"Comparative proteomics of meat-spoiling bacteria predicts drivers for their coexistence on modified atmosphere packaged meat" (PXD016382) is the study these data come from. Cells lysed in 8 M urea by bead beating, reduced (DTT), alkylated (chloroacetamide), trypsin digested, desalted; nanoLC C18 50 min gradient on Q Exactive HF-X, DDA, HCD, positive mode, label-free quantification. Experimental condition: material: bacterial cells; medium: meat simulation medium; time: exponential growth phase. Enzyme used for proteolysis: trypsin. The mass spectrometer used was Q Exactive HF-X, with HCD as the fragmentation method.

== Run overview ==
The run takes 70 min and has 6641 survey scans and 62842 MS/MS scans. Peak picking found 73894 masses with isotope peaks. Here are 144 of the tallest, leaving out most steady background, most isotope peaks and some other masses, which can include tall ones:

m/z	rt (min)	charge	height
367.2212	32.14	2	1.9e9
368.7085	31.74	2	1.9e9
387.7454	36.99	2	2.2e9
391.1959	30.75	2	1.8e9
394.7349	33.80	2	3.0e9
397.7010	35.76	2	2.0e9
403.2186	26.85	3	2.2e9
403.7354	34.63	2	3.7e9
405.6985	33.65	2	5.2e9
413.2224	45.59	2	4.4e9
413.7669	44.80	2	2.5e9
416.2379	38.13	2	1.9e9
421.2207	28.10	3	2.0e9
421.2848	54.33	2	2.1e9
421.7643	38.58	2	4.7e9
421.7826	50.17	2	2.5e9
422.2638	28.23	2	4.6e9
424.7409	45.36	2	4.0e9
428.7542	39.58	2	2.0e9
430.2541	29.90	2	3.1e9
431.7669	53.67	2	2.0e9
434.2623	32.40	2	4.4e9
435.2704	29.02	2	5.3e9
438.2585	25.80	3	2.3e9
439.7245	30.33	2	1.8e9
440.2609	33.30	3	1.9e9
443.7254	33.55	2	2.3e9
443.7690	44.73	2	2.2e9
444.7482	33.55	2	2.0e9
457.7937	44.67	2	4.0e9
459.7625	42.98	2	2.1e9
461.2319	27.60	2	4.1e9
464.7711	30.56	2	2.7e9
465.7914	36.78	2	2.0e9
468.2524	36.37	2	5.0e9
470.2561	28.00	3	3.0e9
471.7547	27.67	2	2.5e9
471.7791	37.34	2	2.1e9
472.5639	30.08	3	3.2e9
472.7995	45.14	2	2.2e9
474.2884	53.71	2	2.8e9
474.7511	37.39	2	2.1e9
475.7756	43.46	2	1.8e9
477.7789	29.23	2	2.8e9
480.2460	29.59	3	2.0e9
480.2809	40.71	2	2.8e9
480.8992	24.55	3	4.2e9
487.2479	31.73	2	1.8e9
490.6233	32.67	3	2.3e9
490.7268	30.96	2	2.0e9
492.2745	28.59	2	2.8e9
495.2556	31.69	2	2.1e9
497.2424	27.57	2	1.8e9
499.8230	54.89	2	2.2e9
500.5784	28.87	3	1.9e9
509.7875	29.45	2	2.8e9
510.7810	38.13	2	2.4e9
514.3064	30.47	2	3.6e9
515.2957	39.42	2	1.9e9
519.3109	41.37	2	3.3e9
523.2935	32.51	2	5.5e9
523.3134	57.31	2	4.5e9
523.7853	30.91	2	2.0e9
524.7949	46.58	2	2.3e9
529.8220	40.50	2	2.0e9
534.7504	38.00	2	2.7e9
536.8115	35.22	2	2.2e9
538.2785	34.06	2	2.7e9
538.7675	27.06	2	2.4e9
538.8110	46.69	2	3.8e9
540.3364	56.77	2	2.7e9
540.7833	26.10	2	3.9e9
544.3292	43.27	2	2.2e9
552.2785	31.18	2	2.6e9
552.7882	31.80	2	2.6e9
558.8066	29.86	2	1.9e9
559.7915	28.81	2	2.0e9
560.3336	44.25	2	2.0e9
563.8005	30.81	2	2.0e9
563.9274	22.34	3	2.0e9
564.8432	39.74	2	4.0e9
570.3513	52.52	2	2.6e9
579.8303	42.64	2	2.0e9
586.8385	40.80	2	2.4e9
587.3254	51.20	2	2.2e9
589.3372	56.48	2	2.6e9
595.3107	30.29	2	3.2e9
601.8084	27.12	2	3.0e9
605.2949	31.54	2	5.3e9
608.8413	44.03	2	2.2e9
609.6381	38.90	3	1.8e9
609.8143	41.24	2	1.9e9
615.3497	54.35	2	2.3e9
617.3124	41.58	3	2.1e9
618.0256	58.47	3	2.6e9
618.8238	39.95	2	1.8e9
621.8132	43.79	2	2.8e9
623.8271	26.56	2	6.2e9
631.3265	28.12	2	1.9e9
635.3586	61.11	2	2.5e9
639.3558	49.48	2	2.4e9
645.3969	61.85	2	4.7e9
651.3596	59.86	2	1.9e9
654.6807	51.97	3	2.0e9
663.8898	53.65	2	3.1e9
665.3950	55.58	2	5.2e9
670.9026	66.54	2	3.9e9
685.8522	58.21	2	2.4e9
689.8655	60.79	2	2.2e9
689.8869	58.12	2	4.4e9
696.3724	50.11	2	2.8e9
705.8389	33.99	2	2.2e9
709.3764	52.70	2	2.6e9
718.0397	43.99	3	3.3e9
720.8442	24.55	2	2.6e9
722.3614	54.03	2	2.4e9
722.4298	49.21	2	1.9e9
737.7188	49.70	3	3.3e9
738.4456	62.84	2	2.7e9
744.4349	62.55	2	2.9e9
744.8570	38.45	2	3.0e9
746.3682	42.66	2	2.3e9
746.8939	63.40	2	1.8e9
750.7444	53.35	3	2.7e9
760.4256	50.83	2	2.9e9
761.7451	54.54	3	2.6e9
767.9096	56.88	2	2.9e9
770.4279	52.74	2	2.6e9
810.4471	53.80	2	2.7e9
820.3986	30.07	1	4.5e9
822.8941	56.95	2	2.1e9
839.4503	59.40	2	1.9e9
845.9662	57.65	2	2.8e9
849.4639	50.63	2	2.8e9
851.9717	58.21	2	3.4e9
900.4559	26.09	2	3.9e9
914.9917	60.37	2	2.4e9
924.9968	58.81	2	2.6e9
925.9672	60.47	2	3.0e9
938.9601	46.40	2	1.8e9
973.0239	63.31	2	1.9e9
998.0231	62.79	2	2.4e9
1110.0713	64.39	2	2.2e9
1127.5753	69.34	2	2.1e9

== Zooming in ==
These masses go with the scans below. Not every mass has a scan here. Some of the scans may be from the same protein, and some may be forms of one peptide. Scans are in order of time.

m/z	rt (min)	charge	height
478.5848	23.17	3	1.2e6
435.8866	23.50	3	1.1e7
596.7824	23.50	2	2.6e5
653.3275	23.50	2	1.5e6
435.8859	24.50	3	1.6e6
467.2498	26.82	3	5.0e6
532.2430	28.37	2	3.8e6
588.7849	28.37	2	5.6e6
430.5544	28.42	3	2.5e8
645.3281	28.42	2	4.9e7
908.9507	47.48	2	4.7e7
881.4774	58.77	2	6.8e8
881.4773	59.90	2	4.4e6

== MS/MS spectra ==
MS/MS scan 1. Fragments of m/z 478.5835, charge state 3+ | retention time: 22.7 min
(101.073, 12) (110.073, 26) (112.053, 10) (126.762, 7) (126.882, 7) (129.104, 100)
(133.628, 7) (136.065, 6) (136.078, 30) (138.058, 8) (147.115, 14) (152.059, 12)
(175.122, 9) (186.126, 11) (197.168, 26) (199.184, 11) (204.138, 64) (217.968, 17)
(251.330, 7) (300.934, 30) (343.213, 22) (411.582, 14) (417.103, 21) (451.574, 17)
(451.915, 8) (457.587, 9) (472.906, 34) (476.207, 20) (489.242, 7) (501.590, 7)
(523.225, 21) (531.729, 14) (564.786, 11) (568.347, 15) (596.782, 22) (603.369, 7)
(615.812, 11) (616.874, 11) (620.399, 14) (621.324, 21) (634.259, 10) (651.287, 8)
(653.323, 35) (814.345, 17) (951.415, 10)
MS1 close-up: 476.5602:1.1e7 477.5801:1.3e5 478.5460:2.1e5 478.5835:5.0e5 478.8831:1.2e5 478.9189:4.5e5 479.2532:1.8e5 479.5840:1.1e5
What each peak is:
ion	m/z
y1-H2O	129.10
y2	204.14
y11²⁺	653.32
precursor-NH3³⁺	472.91
Imm-Y	136.08
Imm-H	110.07
y10²⁺	596.78
y5	523.23
y11-CH4SO²⁺	621.32
y8²⁺	476.21
y7	814.35
y1	147.12
y9-NH3²⁺	531.73
b5	620.40
Imm-Q	101.07
y2-H2O	186.13
b10²⁺	615.81
y10-CH4SO²⁺	564.79
y8	951.42
y6-NH3	634.26
y6	651.29
b5-NH3	603.37
Peptide: KIIQHYQGM[Oxidation]DGK (confidence 0.99)
Protein: Glutamine--fructose-6-phosphate aminotransferase [isomerizing] (glmS, A0AAW9JYT9)

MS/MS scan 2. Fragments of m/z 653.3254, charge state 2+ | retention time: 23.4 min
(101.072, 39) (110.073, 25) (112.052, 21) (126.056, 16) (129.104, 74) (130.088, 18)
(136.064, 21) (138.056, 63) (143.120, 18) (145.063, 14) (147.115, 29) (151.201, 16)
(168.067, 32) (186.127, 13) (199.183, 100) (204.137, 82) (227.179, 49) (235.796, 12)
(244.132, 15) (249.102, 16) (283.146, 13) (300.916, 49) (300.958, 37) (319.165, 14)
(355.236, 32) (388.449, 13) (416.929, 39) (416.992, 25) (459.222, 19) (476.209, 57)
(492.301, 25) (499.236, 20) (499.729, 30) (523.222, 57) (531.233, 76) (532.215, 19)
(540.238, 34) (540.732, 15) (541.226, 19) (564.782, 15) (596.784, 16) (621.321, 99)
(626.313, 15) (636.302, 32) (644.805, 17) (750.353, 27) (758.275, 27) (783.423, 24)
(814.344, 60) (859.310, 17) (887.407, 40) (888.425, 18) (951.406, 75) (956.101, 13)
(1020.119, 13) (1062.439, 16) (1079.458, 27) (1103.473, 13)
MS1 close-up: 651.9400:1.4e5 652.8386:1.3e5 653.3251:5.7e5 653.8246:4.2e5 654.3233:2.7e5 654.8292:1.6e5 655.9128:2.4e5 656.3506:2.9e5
Against scan 1, this peptide measures about 128.09 Da lighter. The peaks in common include that scan's y1, y2, y5, y7, y8, y8²⁺ and y10²⁺. Shifted by that mass: that scan's b5 to 492.30 (b4 here).
What each peak is:
ion	m/z
a2	199.18
precursor-CH4SO²⁺	621.32
y2	204.14
y9-H2O²⁺	531.23
y8	951.41
y1-H2O	129.10
y7	814.34
y8²⁺	476.21
y5	523.22
b2	227.18
y8-CH4SO	887.41
Imm-Q	101.07
y9²⁺	540.24
b3	355.24
y1	147.12
y9	1079.46
y7-CH4SO	750.35
b4	492.30
Imm-H	110.07
b6	783.42
y5-CH4SO	459.22
y1-NH3	130.09
precursor-NH3²⁺	644.81
y10²⁺	596.78
y9-NH3	1062.44
y10-CH4SO²⁺	564.78
y3	319.17
y2-H2O	186.13
Peptide: IIQHYQGM[Oxidation]DGK (confidence 0.99)
Protein: Glutamine--fructose-6-phosphate aminotransferase [isomerizing] (glmS, A0AAW9JYT9)

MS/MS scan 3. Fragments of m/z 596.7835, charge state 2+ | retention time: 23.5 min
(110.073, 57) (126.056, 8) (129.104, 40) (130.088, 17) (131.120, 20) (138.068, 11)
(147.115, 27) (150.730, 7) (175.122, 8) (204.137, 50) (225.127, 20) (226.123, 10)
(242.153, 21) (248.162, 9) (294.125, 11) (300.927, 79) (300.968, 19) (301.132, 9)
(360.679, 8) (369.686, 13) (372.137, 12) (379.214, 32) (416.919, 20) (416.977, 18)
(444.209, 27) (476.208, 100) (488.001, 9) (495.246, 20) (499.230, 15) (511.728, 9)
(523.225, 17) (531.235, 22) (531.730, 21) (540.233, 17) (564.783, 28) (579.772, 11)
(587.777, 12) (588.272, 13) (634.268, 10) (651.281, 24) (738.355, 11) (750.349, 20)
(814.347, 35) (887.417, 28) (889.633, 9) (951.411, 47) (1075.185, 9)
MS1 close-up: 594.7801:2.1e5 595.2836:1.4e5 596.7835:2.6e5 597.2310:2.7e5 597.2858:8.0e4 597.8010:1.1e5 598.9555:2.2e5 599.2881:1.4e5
Against scan 2, this peptide measures about 113.08 Da lighter. The two peak together, so the shorter may have broken off the longer in the ion source. Recurring here: scan 2's y1, y2, y5, y7, y8, y8²⁺ and y9²⁺. Shifted by that mass: that scan's b3 to 242.15 (b2 here), b4 to 379.21 (b3 here).
What each peak is:
ion	m/z
y8²⁺	476.21
Imm-H	110.07
y2	204.14
y8	951.41
y1-H2O	129.10
y7	814.35
b3	379.21
precursor-CH4SO²⁺	564.78
y8-CH4SO	887.42
y8-CH4SO²⁺	444.21
y1	147.12
y6	651.28
y9-H2O²⁺	531.24
b2	242.15
y9-NH3²⁺	531.73
y7-CH4SO	750.35
b2-NH3	225.13
y9²⁺	540.23
y1-NH3	130.09
y5	523.23
precursor-NH3²⁺	588.27
precursor-H2O²⁺	587.78
internal-HY	301.13
Peptide: IQHYQGM[Oxidation]DGK (confidence 0.99)
Protein: Glutamine--fructose-6-phosphate aminotransferase [isomerizing] (glmS, A0AAW9JYT9)

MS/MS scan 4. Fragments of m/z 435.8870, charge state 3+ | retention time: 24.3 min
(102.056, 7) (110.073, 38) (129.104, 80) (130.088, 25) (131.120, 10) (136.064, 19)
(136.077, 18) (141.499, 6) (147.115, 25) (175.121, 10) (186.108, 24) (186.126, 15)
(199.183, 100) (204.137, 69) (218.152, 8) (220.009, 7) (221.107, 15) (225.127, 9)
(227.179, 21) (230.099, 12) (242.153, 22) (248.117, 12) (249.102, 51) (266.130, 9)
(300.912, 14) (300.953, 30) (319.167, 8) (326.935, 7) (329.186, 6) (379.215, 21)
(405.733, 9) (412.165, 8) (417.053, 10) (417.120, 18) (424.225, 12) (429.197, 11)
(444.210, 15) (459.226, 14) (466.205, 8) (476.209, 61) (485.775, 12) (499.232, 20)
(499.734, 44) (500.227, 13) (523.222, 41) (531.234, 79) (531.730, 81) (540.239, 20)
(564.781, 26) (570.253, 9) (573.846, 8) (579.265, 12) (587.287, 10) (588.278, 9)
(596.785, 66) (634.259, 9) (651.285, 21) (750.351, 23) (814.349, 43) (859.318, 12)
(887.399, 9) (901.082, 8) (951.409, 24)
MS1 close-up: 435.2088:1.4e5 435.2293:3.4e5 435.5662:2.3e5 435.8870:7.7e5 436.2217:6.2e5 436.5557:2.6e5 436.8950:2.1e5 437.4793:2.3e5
Same neutral mass as scan 2, at another charge. The peaks in common include that scan's y2, y3, y5, y7, y8, y8²⁺, y9²⁺ and y10²⁺.
What each peak is:
ion	m/z
a2	199.18
y9-NH3²⁺	531.73
y1-H2O	129.10
y9-H2O²⁺	531.23
y2	204.14
y10²⁺	596.79
y8²⁺	476.21
y7	814.35
y5	523.22
Imm-H	110.07
y10-CH4SO²⁺	564.78
y1-NH3	130.09
y1	147.12
y8	951.41
y7-CH4SO	750.35
internal-IQ	242.15
internal-IQH	379.22
y6	651.29
b2	227.18
y9²⁺	540.24
Imm-Y	136.08
y2-H2O	186.13
y8-CH4SO²⁺	444.21
y5-CH4SO	459.23
internal-QHY	429.20
y6-CH4SO	587.29
internal-QH	266.13
y6-NH3	634.26
y3	319.17
y4	466.21
Peptide: IIQHYQGM[Oxidation]DGK (confidence 0.99)
Protein: Glutamine--fructose-6-phosphate aminotransferase [isomerizing] (glmS, A0AAW9JYT9)

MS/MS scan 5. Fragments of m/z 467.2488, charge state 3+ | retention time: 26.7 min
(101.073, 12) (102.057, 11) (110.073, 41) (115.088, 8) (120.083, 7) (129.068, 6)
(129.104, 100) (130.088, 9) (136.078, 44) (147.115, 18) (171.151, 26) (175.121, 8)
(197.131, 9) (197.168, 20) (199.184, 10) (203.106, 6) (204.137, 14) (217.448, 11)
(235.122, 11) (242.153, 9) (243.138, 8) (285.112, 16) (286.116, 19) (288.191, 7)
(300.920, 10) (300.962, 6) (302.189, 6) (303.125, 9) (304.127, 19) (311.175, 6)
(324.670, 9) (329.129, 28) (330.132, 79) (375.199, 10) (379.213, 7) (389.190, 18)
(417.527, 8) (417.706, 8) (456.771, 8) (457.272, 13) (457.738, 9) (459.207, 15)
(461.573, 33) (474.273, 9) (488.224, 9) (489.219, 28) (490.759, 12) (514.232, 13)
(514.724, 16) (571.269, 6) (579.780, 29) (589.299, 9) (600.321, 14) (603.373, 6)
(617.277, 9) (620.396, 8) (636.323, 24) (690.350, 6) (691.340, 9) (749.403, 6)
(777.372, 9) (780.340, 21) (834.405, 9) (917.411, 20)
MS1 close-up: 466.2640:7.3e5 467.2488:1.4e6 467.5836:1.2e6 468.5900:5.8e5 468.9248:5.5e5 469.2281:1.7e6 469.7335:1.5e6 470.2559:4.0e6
Against scan 1, this peptide measures about 34.00 Da lighter. Recurring here: that scan's b5, y1 and y2. Shifted by that mass, divided by the ion's charge: scan 1's y5 to 489.22, y6 to 617.28, y7 to 780.34, y8 to 917.41, y8²⁺ to 459.21.
What each peak is:
ion	m/z
y1-H2O	129.10
Imm-Y	136.08
Imm-H	110.07
precursor-NH3³⁺	461.57
y10²⁺	579.78
y5	489.22
y11²⁺	636.32
y7	780.34
y8	917.41
y1	147.12
y9-NH3²⁺	514.72
y8²⁺	459.21
y2	204.14
y9-H2O²⁺	514.23
Imm-Q	101.07
y1-NH3	130.09
y6	617.28
b5	620.40
internal-IQH	379.21
b5-NH3²⁺	302.19
b5-NH3	603.37
y10-NH3²⁺	571.27
Peptide: KIIQHYQGMD[Dehydrated]GK (confidence 0.85)
Protein: Glutamine--fructose-6-phosphate aminotransferase [isomerizing] (glmS, A0AAW9JYT9)

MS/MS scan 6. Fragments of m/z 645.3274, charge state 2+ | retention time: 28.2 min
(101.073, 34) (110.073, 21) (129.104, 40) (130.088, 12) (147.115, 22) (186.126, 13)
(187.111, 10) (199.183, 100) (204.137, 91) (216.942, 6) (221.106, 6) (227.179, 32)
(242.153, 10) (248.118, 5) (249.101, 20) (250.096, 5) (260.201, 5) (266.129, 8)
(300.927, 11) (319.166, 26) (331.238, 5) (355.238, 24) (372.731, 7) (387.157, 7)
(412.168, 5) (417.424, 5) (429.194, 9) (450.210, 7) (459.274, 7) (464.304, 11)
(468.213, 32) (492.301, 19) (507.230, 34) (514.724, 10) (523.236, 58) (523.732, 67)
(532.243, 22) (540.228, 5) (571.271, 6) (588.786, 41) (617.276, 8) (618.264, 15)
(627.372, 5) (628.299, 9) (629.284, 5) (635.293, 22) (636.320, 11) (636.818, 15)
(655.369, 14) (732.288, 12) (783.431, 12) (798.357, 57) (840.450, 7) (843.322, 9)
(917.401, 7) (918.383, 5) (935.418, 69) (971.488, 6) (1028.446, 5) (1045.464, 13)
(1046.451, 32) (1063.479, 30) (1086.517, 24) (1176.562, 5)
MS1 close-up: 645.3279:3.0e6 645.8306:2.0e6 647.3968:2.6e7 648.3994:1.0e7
Relative to scan 2, this peptide measures about 16.00 Da lighter. The peaks in common include that scan's b2, b3, b4, b6, y1, y2 and y3. Shifted by that mass, divided by the ion's charge: scan 2's y5 to 507.23, y7 to 798.36, y8 to 935.42, y8²⁺ to 468.21, y9 to 1063.48.
What each peak is:
ion	m/z
a2	199.18
y2	204.14
y8	935.42
y9-NH3²⁺	523.73
y9-H2O²⁺	523.24
y7	798.36
y10²⁺	588.79
y1-H2O	129.10
Imm-Q	101.07
y5	507.23
y8²⁺	468.21
b2	227.18
y9-NH3	1046.45
y9	1063.48
y3	319.17
b9	1086.52
b3	355.24
y6	635.29
y9²⁺	532.24
y1	147.12
Imm-H	110.07
b4	492.30
precursor-NH3²⁺	636.82
y6-NH3	618.26
b5	655.37
y2-H2O	186.13
y9-H2O	1045.46
b6	783.43
y1-NH3	130.09
a4	464.30
precursor-H2O²⁺	636.32
internal-IQ	242.15
y2-NH3	187.11
internal-QHY	429.19
internal-QH	266.13
y6-H2O	617.28
y8-H2O	917.40
b7	840.45
y4	450.21
b8	971.49
a5	627.37
y8-NH3	918.38
y10	1176.56
Peptide: IIQHYQGMDGK (confidence 0.99)
Protein: Glutamine--fructose-6-phosphate aminotransferase [isomerizing] (glmS, A0AAW9JYT9)

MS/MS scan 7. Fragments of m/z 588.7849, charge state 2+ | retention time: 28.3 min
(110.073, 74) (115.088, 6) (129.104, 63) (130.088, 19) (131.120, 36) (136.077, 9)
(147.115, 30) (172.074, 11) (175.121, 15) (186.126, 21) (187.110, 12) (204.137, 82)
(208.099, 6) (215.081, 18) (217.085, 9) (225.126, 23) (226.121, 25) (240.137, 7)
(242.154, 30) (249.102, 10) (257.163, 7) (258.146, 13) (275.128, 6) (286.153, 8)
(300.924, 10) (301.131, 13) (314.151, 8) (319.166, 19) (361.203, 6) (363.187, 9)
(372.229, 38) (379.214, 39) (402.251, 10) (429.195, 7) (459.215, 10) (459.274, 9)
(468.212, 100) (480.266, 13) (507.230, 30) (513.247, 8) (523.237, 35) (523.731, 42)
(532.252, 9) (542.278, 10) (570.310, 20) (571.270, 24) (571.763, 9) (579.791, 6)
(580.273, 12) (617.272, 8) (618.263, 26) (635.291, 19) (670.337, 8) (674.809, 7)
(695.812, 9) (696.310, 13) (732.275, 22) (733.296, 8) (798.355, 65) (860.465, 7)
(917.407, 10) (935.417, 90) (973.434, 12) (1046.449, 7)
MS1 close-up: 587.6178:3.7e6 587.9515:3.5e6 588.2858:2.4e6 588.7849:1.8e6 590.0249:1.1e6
Compared with scan 3, this peptide measures about 16.00 Da lighter. Recurring here: scan 3's b2, b3, y1 and y2. Shifted by that mass, divided by the ion's charge: scan 3's y5 to 507.23, y6 to 635.29, y7 to 798.36, y8 to 935.42, y8²⁺ to 468.21.
What each peak is:
ion	m/z
y8²⁺	468.21
y8	935.42
y2	204.14
Imm-H	110.07
y7	798.36
y1-H2O	129.10
y9-NH3²⁺	523.73
b3	379.21
y9-H2O²⁺	523.24
y1	147.12
b2	242.15
y5	507.23
y6-NH3	618.26
b2-NH3	225.13
y2-H2O	186.13
y3	319.17
y6	635.29
y1-NH3	130.09
precursor-NH3²⁺	580.27
b8	973.43
y2-NH3	187.11
y8-H2O	917.41
b4	542.28
Imm-Y	136.08
b5	670.34
internal-QHY	429.20
y9-NH3	1046.45
b3-H2O	361.20
Peptide: IQHYQGMDGK (confidence 0.99)
Protein: Glutamine--fructose-6-phosphate aminotransferase [isomerizing] (glmS, A0AAW9JYT9)

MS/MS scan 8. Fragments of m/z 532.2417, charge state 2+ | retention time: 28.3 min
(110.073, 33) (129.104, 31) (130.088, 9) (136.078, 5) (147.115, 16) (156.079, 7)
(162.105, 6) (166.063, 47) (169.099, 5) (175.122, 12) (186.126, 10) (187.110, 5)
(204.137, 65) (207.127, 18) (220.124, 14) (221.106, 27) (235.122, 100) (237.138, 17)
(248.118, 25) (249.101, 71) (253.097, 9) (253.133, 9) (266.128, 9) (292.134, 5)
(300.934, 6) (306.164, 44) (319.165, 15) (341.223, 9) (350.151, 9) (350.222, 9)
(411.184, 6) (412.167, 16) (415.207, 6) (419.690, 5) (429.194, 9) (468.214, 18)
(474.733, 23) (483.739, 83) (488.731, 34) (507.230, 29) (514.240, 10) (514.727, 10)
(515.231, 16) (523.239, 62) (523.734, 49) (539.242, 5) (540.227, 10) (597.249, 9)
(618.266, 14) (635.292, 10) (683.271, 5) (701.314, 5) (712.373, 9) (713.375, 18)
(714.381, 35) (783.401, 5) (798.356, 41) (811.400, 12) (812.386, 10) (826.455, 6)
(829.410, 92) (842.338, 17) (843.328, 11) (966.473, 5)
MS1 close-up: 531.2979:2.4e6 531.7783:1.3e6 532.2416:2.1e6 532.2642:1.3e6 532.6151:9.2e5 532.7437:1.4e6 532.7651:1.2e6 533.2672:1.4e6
Against scan 7, the neutral mass is about 113.09 Da lighter. The two peak together, so the shorter may have broken off the longer in the ion source. Recurring here: that scan's y1, y2, y3, y5, y6, y7 and y8²⁺. Moved by the same mass: scan 7's b3 to 266.13 (b2 here), b4 to 429.19 (b3 here).
What each peak is:
ion	m/z
b2-NH3	249.10
y2	204.14
precursor-H2O²⁺	523.24
precursor-NH3²⁺	523.73
y7	798.36
Imm-H	110.07
y1-H2O	129.10
y5	507.23
b2-H2O	248.12
y8²⁺	468.21
b7-H2O	842.34
y1	147.12
b3-NH3	412.17
y3	319.17
y6-NH3	618.27
b7-NH3	843.33
b4-NH3	540.23
y2-H2O	186.13
y6	635.29
b5-NH3	597.25
b2	266.13
y1-NH3	130.09
b3	429.19
b3-H2O	411.18
b4-H2O	539.24
Imm-Y	136.08
y2-NH3	187.11
Peptide: QHYQGMDGK (confidence 0.99)
Protein: Glutamine--fructose-6-phosphate aminotransferase [isomerizing] (glmS, A0AAW9JYT9)

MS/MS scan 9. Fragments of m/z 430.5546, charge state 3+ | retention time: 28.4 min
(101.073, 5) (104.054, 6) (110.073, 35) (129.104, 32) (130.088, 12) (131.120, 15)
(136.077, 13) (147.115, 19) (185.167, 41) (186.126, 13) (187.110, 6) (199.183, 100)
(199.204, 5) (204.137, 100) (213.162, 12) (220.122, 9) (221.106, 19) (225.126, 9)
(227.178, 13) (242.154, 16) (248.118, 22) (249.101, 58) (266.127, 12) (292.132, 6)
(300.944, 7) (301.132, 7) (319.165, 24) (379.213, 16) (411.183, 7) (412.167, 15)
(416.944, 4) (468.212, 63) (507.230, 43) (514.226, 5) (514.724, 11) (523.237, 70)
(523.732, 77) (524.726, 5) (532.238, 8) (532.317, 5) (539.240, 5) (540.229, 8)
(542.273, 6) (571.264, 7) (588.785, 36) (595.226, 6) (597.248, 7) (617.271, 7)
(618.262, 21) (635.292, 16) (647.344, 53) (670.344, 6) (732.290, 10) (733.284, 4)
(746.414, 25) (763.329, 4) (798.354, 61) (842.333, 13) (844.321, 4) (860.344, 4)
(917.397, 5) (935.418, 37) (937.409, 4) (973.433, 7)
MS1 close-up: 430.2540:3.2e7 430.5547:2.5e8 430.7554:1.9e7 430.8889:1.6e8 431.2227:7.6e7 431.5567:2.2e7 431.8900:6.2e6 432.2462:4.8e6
The same neutral mass as scan 6, at another charge and at about the same time. Recurring here: that scan's y3, y5, y6, y7, y8, y8²⁺, y9²⁺ and y10²⁺.
What each peak is:
ion	m/z
y2	204.14
a2	199.18
y9-NH3²⁺	523.73
y9-H2O²⁺	523.24
y8²⁺	468.21
y7	798.35
y5	507.23
y8	935.42
y10²⁺	588.79
Imm-H	110.07
y1-H2O	129.10
y3	319.17
y6-NH3	618.26
y1	147.12
internal-IQH	379.21
internal-IQ	242.15
y6	635.29
b2	227.18
Imm-Y	136.08
y2-H2O	186.13
y1-NH3	130.09
internal-QH	266.13
y9²⁺	532.24
internal-HY	301.13
y2-NH3	187.11
internal-YQ	292.13
Imm-M	104.05
y8-H2O	917.40
Imm-Q	101.07
Peptide: IIQHYQGMDGK (confidence 0.99)
Protein: Glutamine--fructose-6-phosphate aminotransferase [isomerizing] (glmS, A0AAW9JYT9)

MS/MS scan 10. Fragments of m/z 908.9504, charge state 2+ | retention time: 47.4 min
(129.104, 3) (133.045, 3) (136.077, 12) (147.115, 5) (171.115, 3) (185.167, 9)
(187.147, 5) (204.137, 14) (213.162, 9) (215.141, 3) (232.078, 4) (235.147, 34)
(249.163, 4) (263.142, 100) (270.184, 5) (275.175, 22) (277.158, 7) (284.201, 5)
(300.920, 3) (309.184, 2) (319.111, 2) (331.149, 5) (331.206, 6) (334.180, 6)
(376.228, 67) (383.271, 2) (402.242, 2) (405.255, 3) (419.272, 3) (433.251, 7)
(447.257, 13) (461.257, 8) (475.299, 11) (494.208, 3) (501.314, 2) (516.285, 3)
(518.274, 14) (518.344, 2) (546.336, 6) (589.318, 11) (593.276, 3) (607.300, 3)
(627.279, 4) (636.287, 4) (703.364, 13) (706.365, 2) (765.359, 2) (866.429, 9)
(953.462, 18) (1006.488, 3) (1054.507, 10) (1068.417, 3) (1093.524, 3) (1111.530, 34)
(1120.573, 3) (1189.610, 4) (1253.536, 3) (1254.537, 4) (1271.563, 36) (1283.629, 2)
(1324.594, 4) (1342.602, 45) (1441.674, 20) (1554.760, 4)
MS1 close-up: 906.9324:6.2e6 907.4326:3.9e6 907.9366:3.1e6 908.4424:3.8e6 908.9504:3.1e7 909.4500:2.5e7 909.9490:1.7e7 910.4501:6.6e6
What each peak is:
ion	m/z
b2	263.14
b3	376.23
y13	1342.60
y12	1271.56
y11	1111.53
a2	235.15
y3	275.18
y14	1441.67
y9	953.46
y2	204.14
y5	518.27
y7	703.36
Imm-Y	136.08
y6	589.32
b4	475.30
y10	1054.51
y8	866.43
internal-IV-CO	185.17
internal-IV	213.16
y4	461.26
internal-YI	277.16
b5	546.34
y1	147.12
internal-VAC[Carbamidomethyl]	331.15
internal-IVA	284.20
y15	1554.76
y12-NH3	1254.54
internal-YI-CO	249.16
y12²⁺	636.29
y13-H2O	1324.59
internal-AC[Carbamidomethyl]	232.08
y12-H2O²⁺	627.28
Imm-C(cam)	133.05
y1-H2O	129.10
y11-H2O	1093.52
internal-VA	171.12
internal-C[Carbamidomethyl]GT	319.11
a5	518.34
b6	706.37
Peptide: VYIVAC[Carbamidomethyl]GTSYNAGWAGK (confidence 0.99)
Protein: Glutamine--fructose-6-phosphate aminotransferase [isomerizing] (glmS, A0AAW9JYT9)

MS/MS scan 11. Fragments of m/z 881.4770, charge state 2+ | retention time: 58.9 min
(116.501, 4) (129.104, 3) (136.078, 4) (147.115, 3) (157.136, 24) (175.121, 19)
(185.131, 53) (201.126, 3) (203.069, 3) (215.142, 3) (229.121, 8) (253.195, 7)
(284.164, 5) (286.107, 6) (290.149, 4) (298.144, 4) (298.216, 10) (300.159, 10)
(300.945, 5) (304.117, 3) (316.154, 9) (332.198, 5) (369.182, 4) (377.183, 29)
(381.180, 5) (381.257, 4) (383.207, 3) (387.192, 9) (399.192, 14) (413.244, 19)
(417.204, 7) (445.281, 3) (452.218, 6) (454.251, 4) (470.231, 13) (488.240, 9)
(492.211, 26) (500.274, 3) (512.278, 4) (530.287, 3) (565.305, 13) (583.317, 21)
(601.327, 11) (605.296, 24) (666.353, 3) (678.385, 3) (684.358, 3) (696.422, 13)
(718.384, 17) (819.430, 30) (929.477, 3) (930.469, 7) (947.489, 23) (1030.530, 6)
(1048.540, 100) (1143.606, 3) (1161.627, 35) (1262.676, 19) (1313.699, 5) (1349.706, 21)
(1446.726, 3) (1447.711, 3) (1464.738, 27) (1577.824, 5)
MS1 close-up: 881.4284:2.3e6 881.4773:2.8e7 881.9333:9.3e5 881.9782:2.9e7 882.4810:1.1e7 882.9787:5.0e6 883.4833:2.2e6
What each peak is:
ion	m/z
y9	1048.54
b2	185.13
y10	1161.63
y7	819.43
y3	377.18
y13	1464.74
y4	492.21
y5	605.30
a2	157.14
y8	947.49
b6-H2O	583.32
y12	1349.71
y1	175.12
y11	1262.68
b4	413.24
y6	718.38
b6	601.33
b3	298.22
internal-AID	300.16
internal-AIDS	387.19
internal-IDS	316.15
internal-ID	229.12
y8-NH3	930.47
internal-IDST	417.20
internal-DST-H2O	286.11
y9-H2O	1030.53
y14	1577.82
internal-IDS-H2O	298.14
y2	290.15
y8-H2O	929.48
b5	500.27
internal-TI	215.14
y13-NH3	1447.71
internal-DST	304.12
internal-DS	203.07
y13-H2O	1446.73
internal-ID-CO	201.13
y12-H2O²⁺	666.35
y10-H2O	1143.61
Peptide: LAIDSTITQTLLDSDR (confidence 0.99)
Protein: Glutamine--fructose-6-phosphate aminotransferase [isomerizing] (glmS, A0AAW9JYT9)

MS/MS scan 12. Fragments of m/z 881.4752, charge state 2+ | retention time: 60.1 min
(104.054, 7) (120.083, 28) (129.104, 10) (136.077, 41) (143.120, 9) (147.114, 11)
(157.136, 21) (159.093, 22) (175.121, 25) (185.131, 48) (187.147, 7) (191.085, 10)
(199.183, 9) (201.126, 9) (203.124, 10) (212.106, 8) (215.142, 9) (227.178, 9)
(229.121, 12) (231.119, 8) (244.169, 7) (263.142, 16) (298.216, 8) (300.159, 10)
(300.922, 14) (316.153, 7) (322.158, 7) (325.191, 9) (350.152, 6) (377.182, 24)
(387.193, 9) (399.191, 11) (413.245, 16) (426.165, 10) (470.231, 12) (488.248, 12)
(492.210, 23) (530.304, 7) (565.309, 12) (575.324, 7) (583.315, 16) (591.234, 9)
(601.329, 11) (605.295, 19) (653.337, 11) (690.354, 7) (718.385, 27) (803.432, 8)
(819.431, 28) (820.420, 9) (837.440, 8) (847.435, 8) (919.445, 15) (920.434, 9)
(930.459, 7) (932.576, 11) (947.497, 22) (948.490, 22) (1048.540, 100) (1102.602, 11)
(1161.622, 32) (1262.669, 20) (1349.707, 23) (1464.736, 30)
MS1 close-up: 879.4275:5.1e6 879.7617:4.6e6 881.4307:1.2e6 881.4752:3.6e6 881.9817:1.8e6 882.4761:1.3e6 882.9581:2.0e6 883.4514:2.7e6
Same precursor as scan 11. Recurring here: scan 11's y6, y7, y8, y9, y10, y11, y12 and y13.
What each peak is:
ion	m/z
y9	1048.54
b2	185.13
y10	1161.62
y13	1464.74
y7	819.43
y6	718.39
y1	175.12
y3	377.18
y12	1349.71
y4	492.21
y8	947.50
a2	157.14
y11	1262.67
y5	605.30
b6-H2O	583.32
b4	413.25
internal-ID	229.12
b6	601.33
internal-AID	300.16
internal-TI	215.14
internal-AIDS	387.19
internal-ID-CO	201.13
internal-LL	227.18
internal-LL-CO	199.18
b3	298.22
y8-NH3	930.46
internal-TI-CO	187.15
internal-IDS	316.15
Peptide: LAIDSTITQTLLDSDR (confidence 0.99)
Protein: Glutamine--fructose-6-phosphate aminotransferase [isomerizing] (glmS, A0AAW9JYT9)

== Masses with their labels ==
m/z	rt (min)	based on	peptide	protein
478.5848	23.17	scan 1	KIIQHYQGM[Oxidation]DGK	glmS
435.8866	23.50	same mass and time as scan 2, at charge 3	IIQHYQGM[Oxidation]DGK	glmS
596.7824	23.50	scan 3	IQHYQGM[Oxidation]DGK	glmS
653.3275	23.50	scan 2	IIQHYQGM[Oxidation]DGK	glmS
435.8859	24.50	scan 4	IIQHYQGM[Oxidation]DGK	glmS
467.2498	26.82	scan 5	KIIQHYQGMD[Dehydrated]GK	glmS
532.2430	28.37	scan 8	QHYQGMDGK	glmS
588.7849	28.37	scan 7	IQHYQGMDGK	glmS
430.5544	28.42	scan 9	IIQHYQGMDGK	glmS
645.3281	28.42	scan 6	IIQHYQGMDGK	glmS
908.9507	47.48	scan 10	VYIVAC[Carbamidomethyl]GTSYNAGWAGK	glmS
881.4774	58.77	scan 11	LAIDSTITQTLLDSDR	glmS
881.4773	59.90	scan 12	LAIDSTITQTLLDSDR	glmS

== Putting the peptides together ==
- Scans 1, 2, 3, 4, 5, 6, 7, 8, 9, 10, 11 and 12: 6 peptides of Glutamine--fructose-6-phosphate aminotransferase [isomerizing] (glmS, A0AAW9JYT9). These scans cover residues 267-311 of its 602 residues.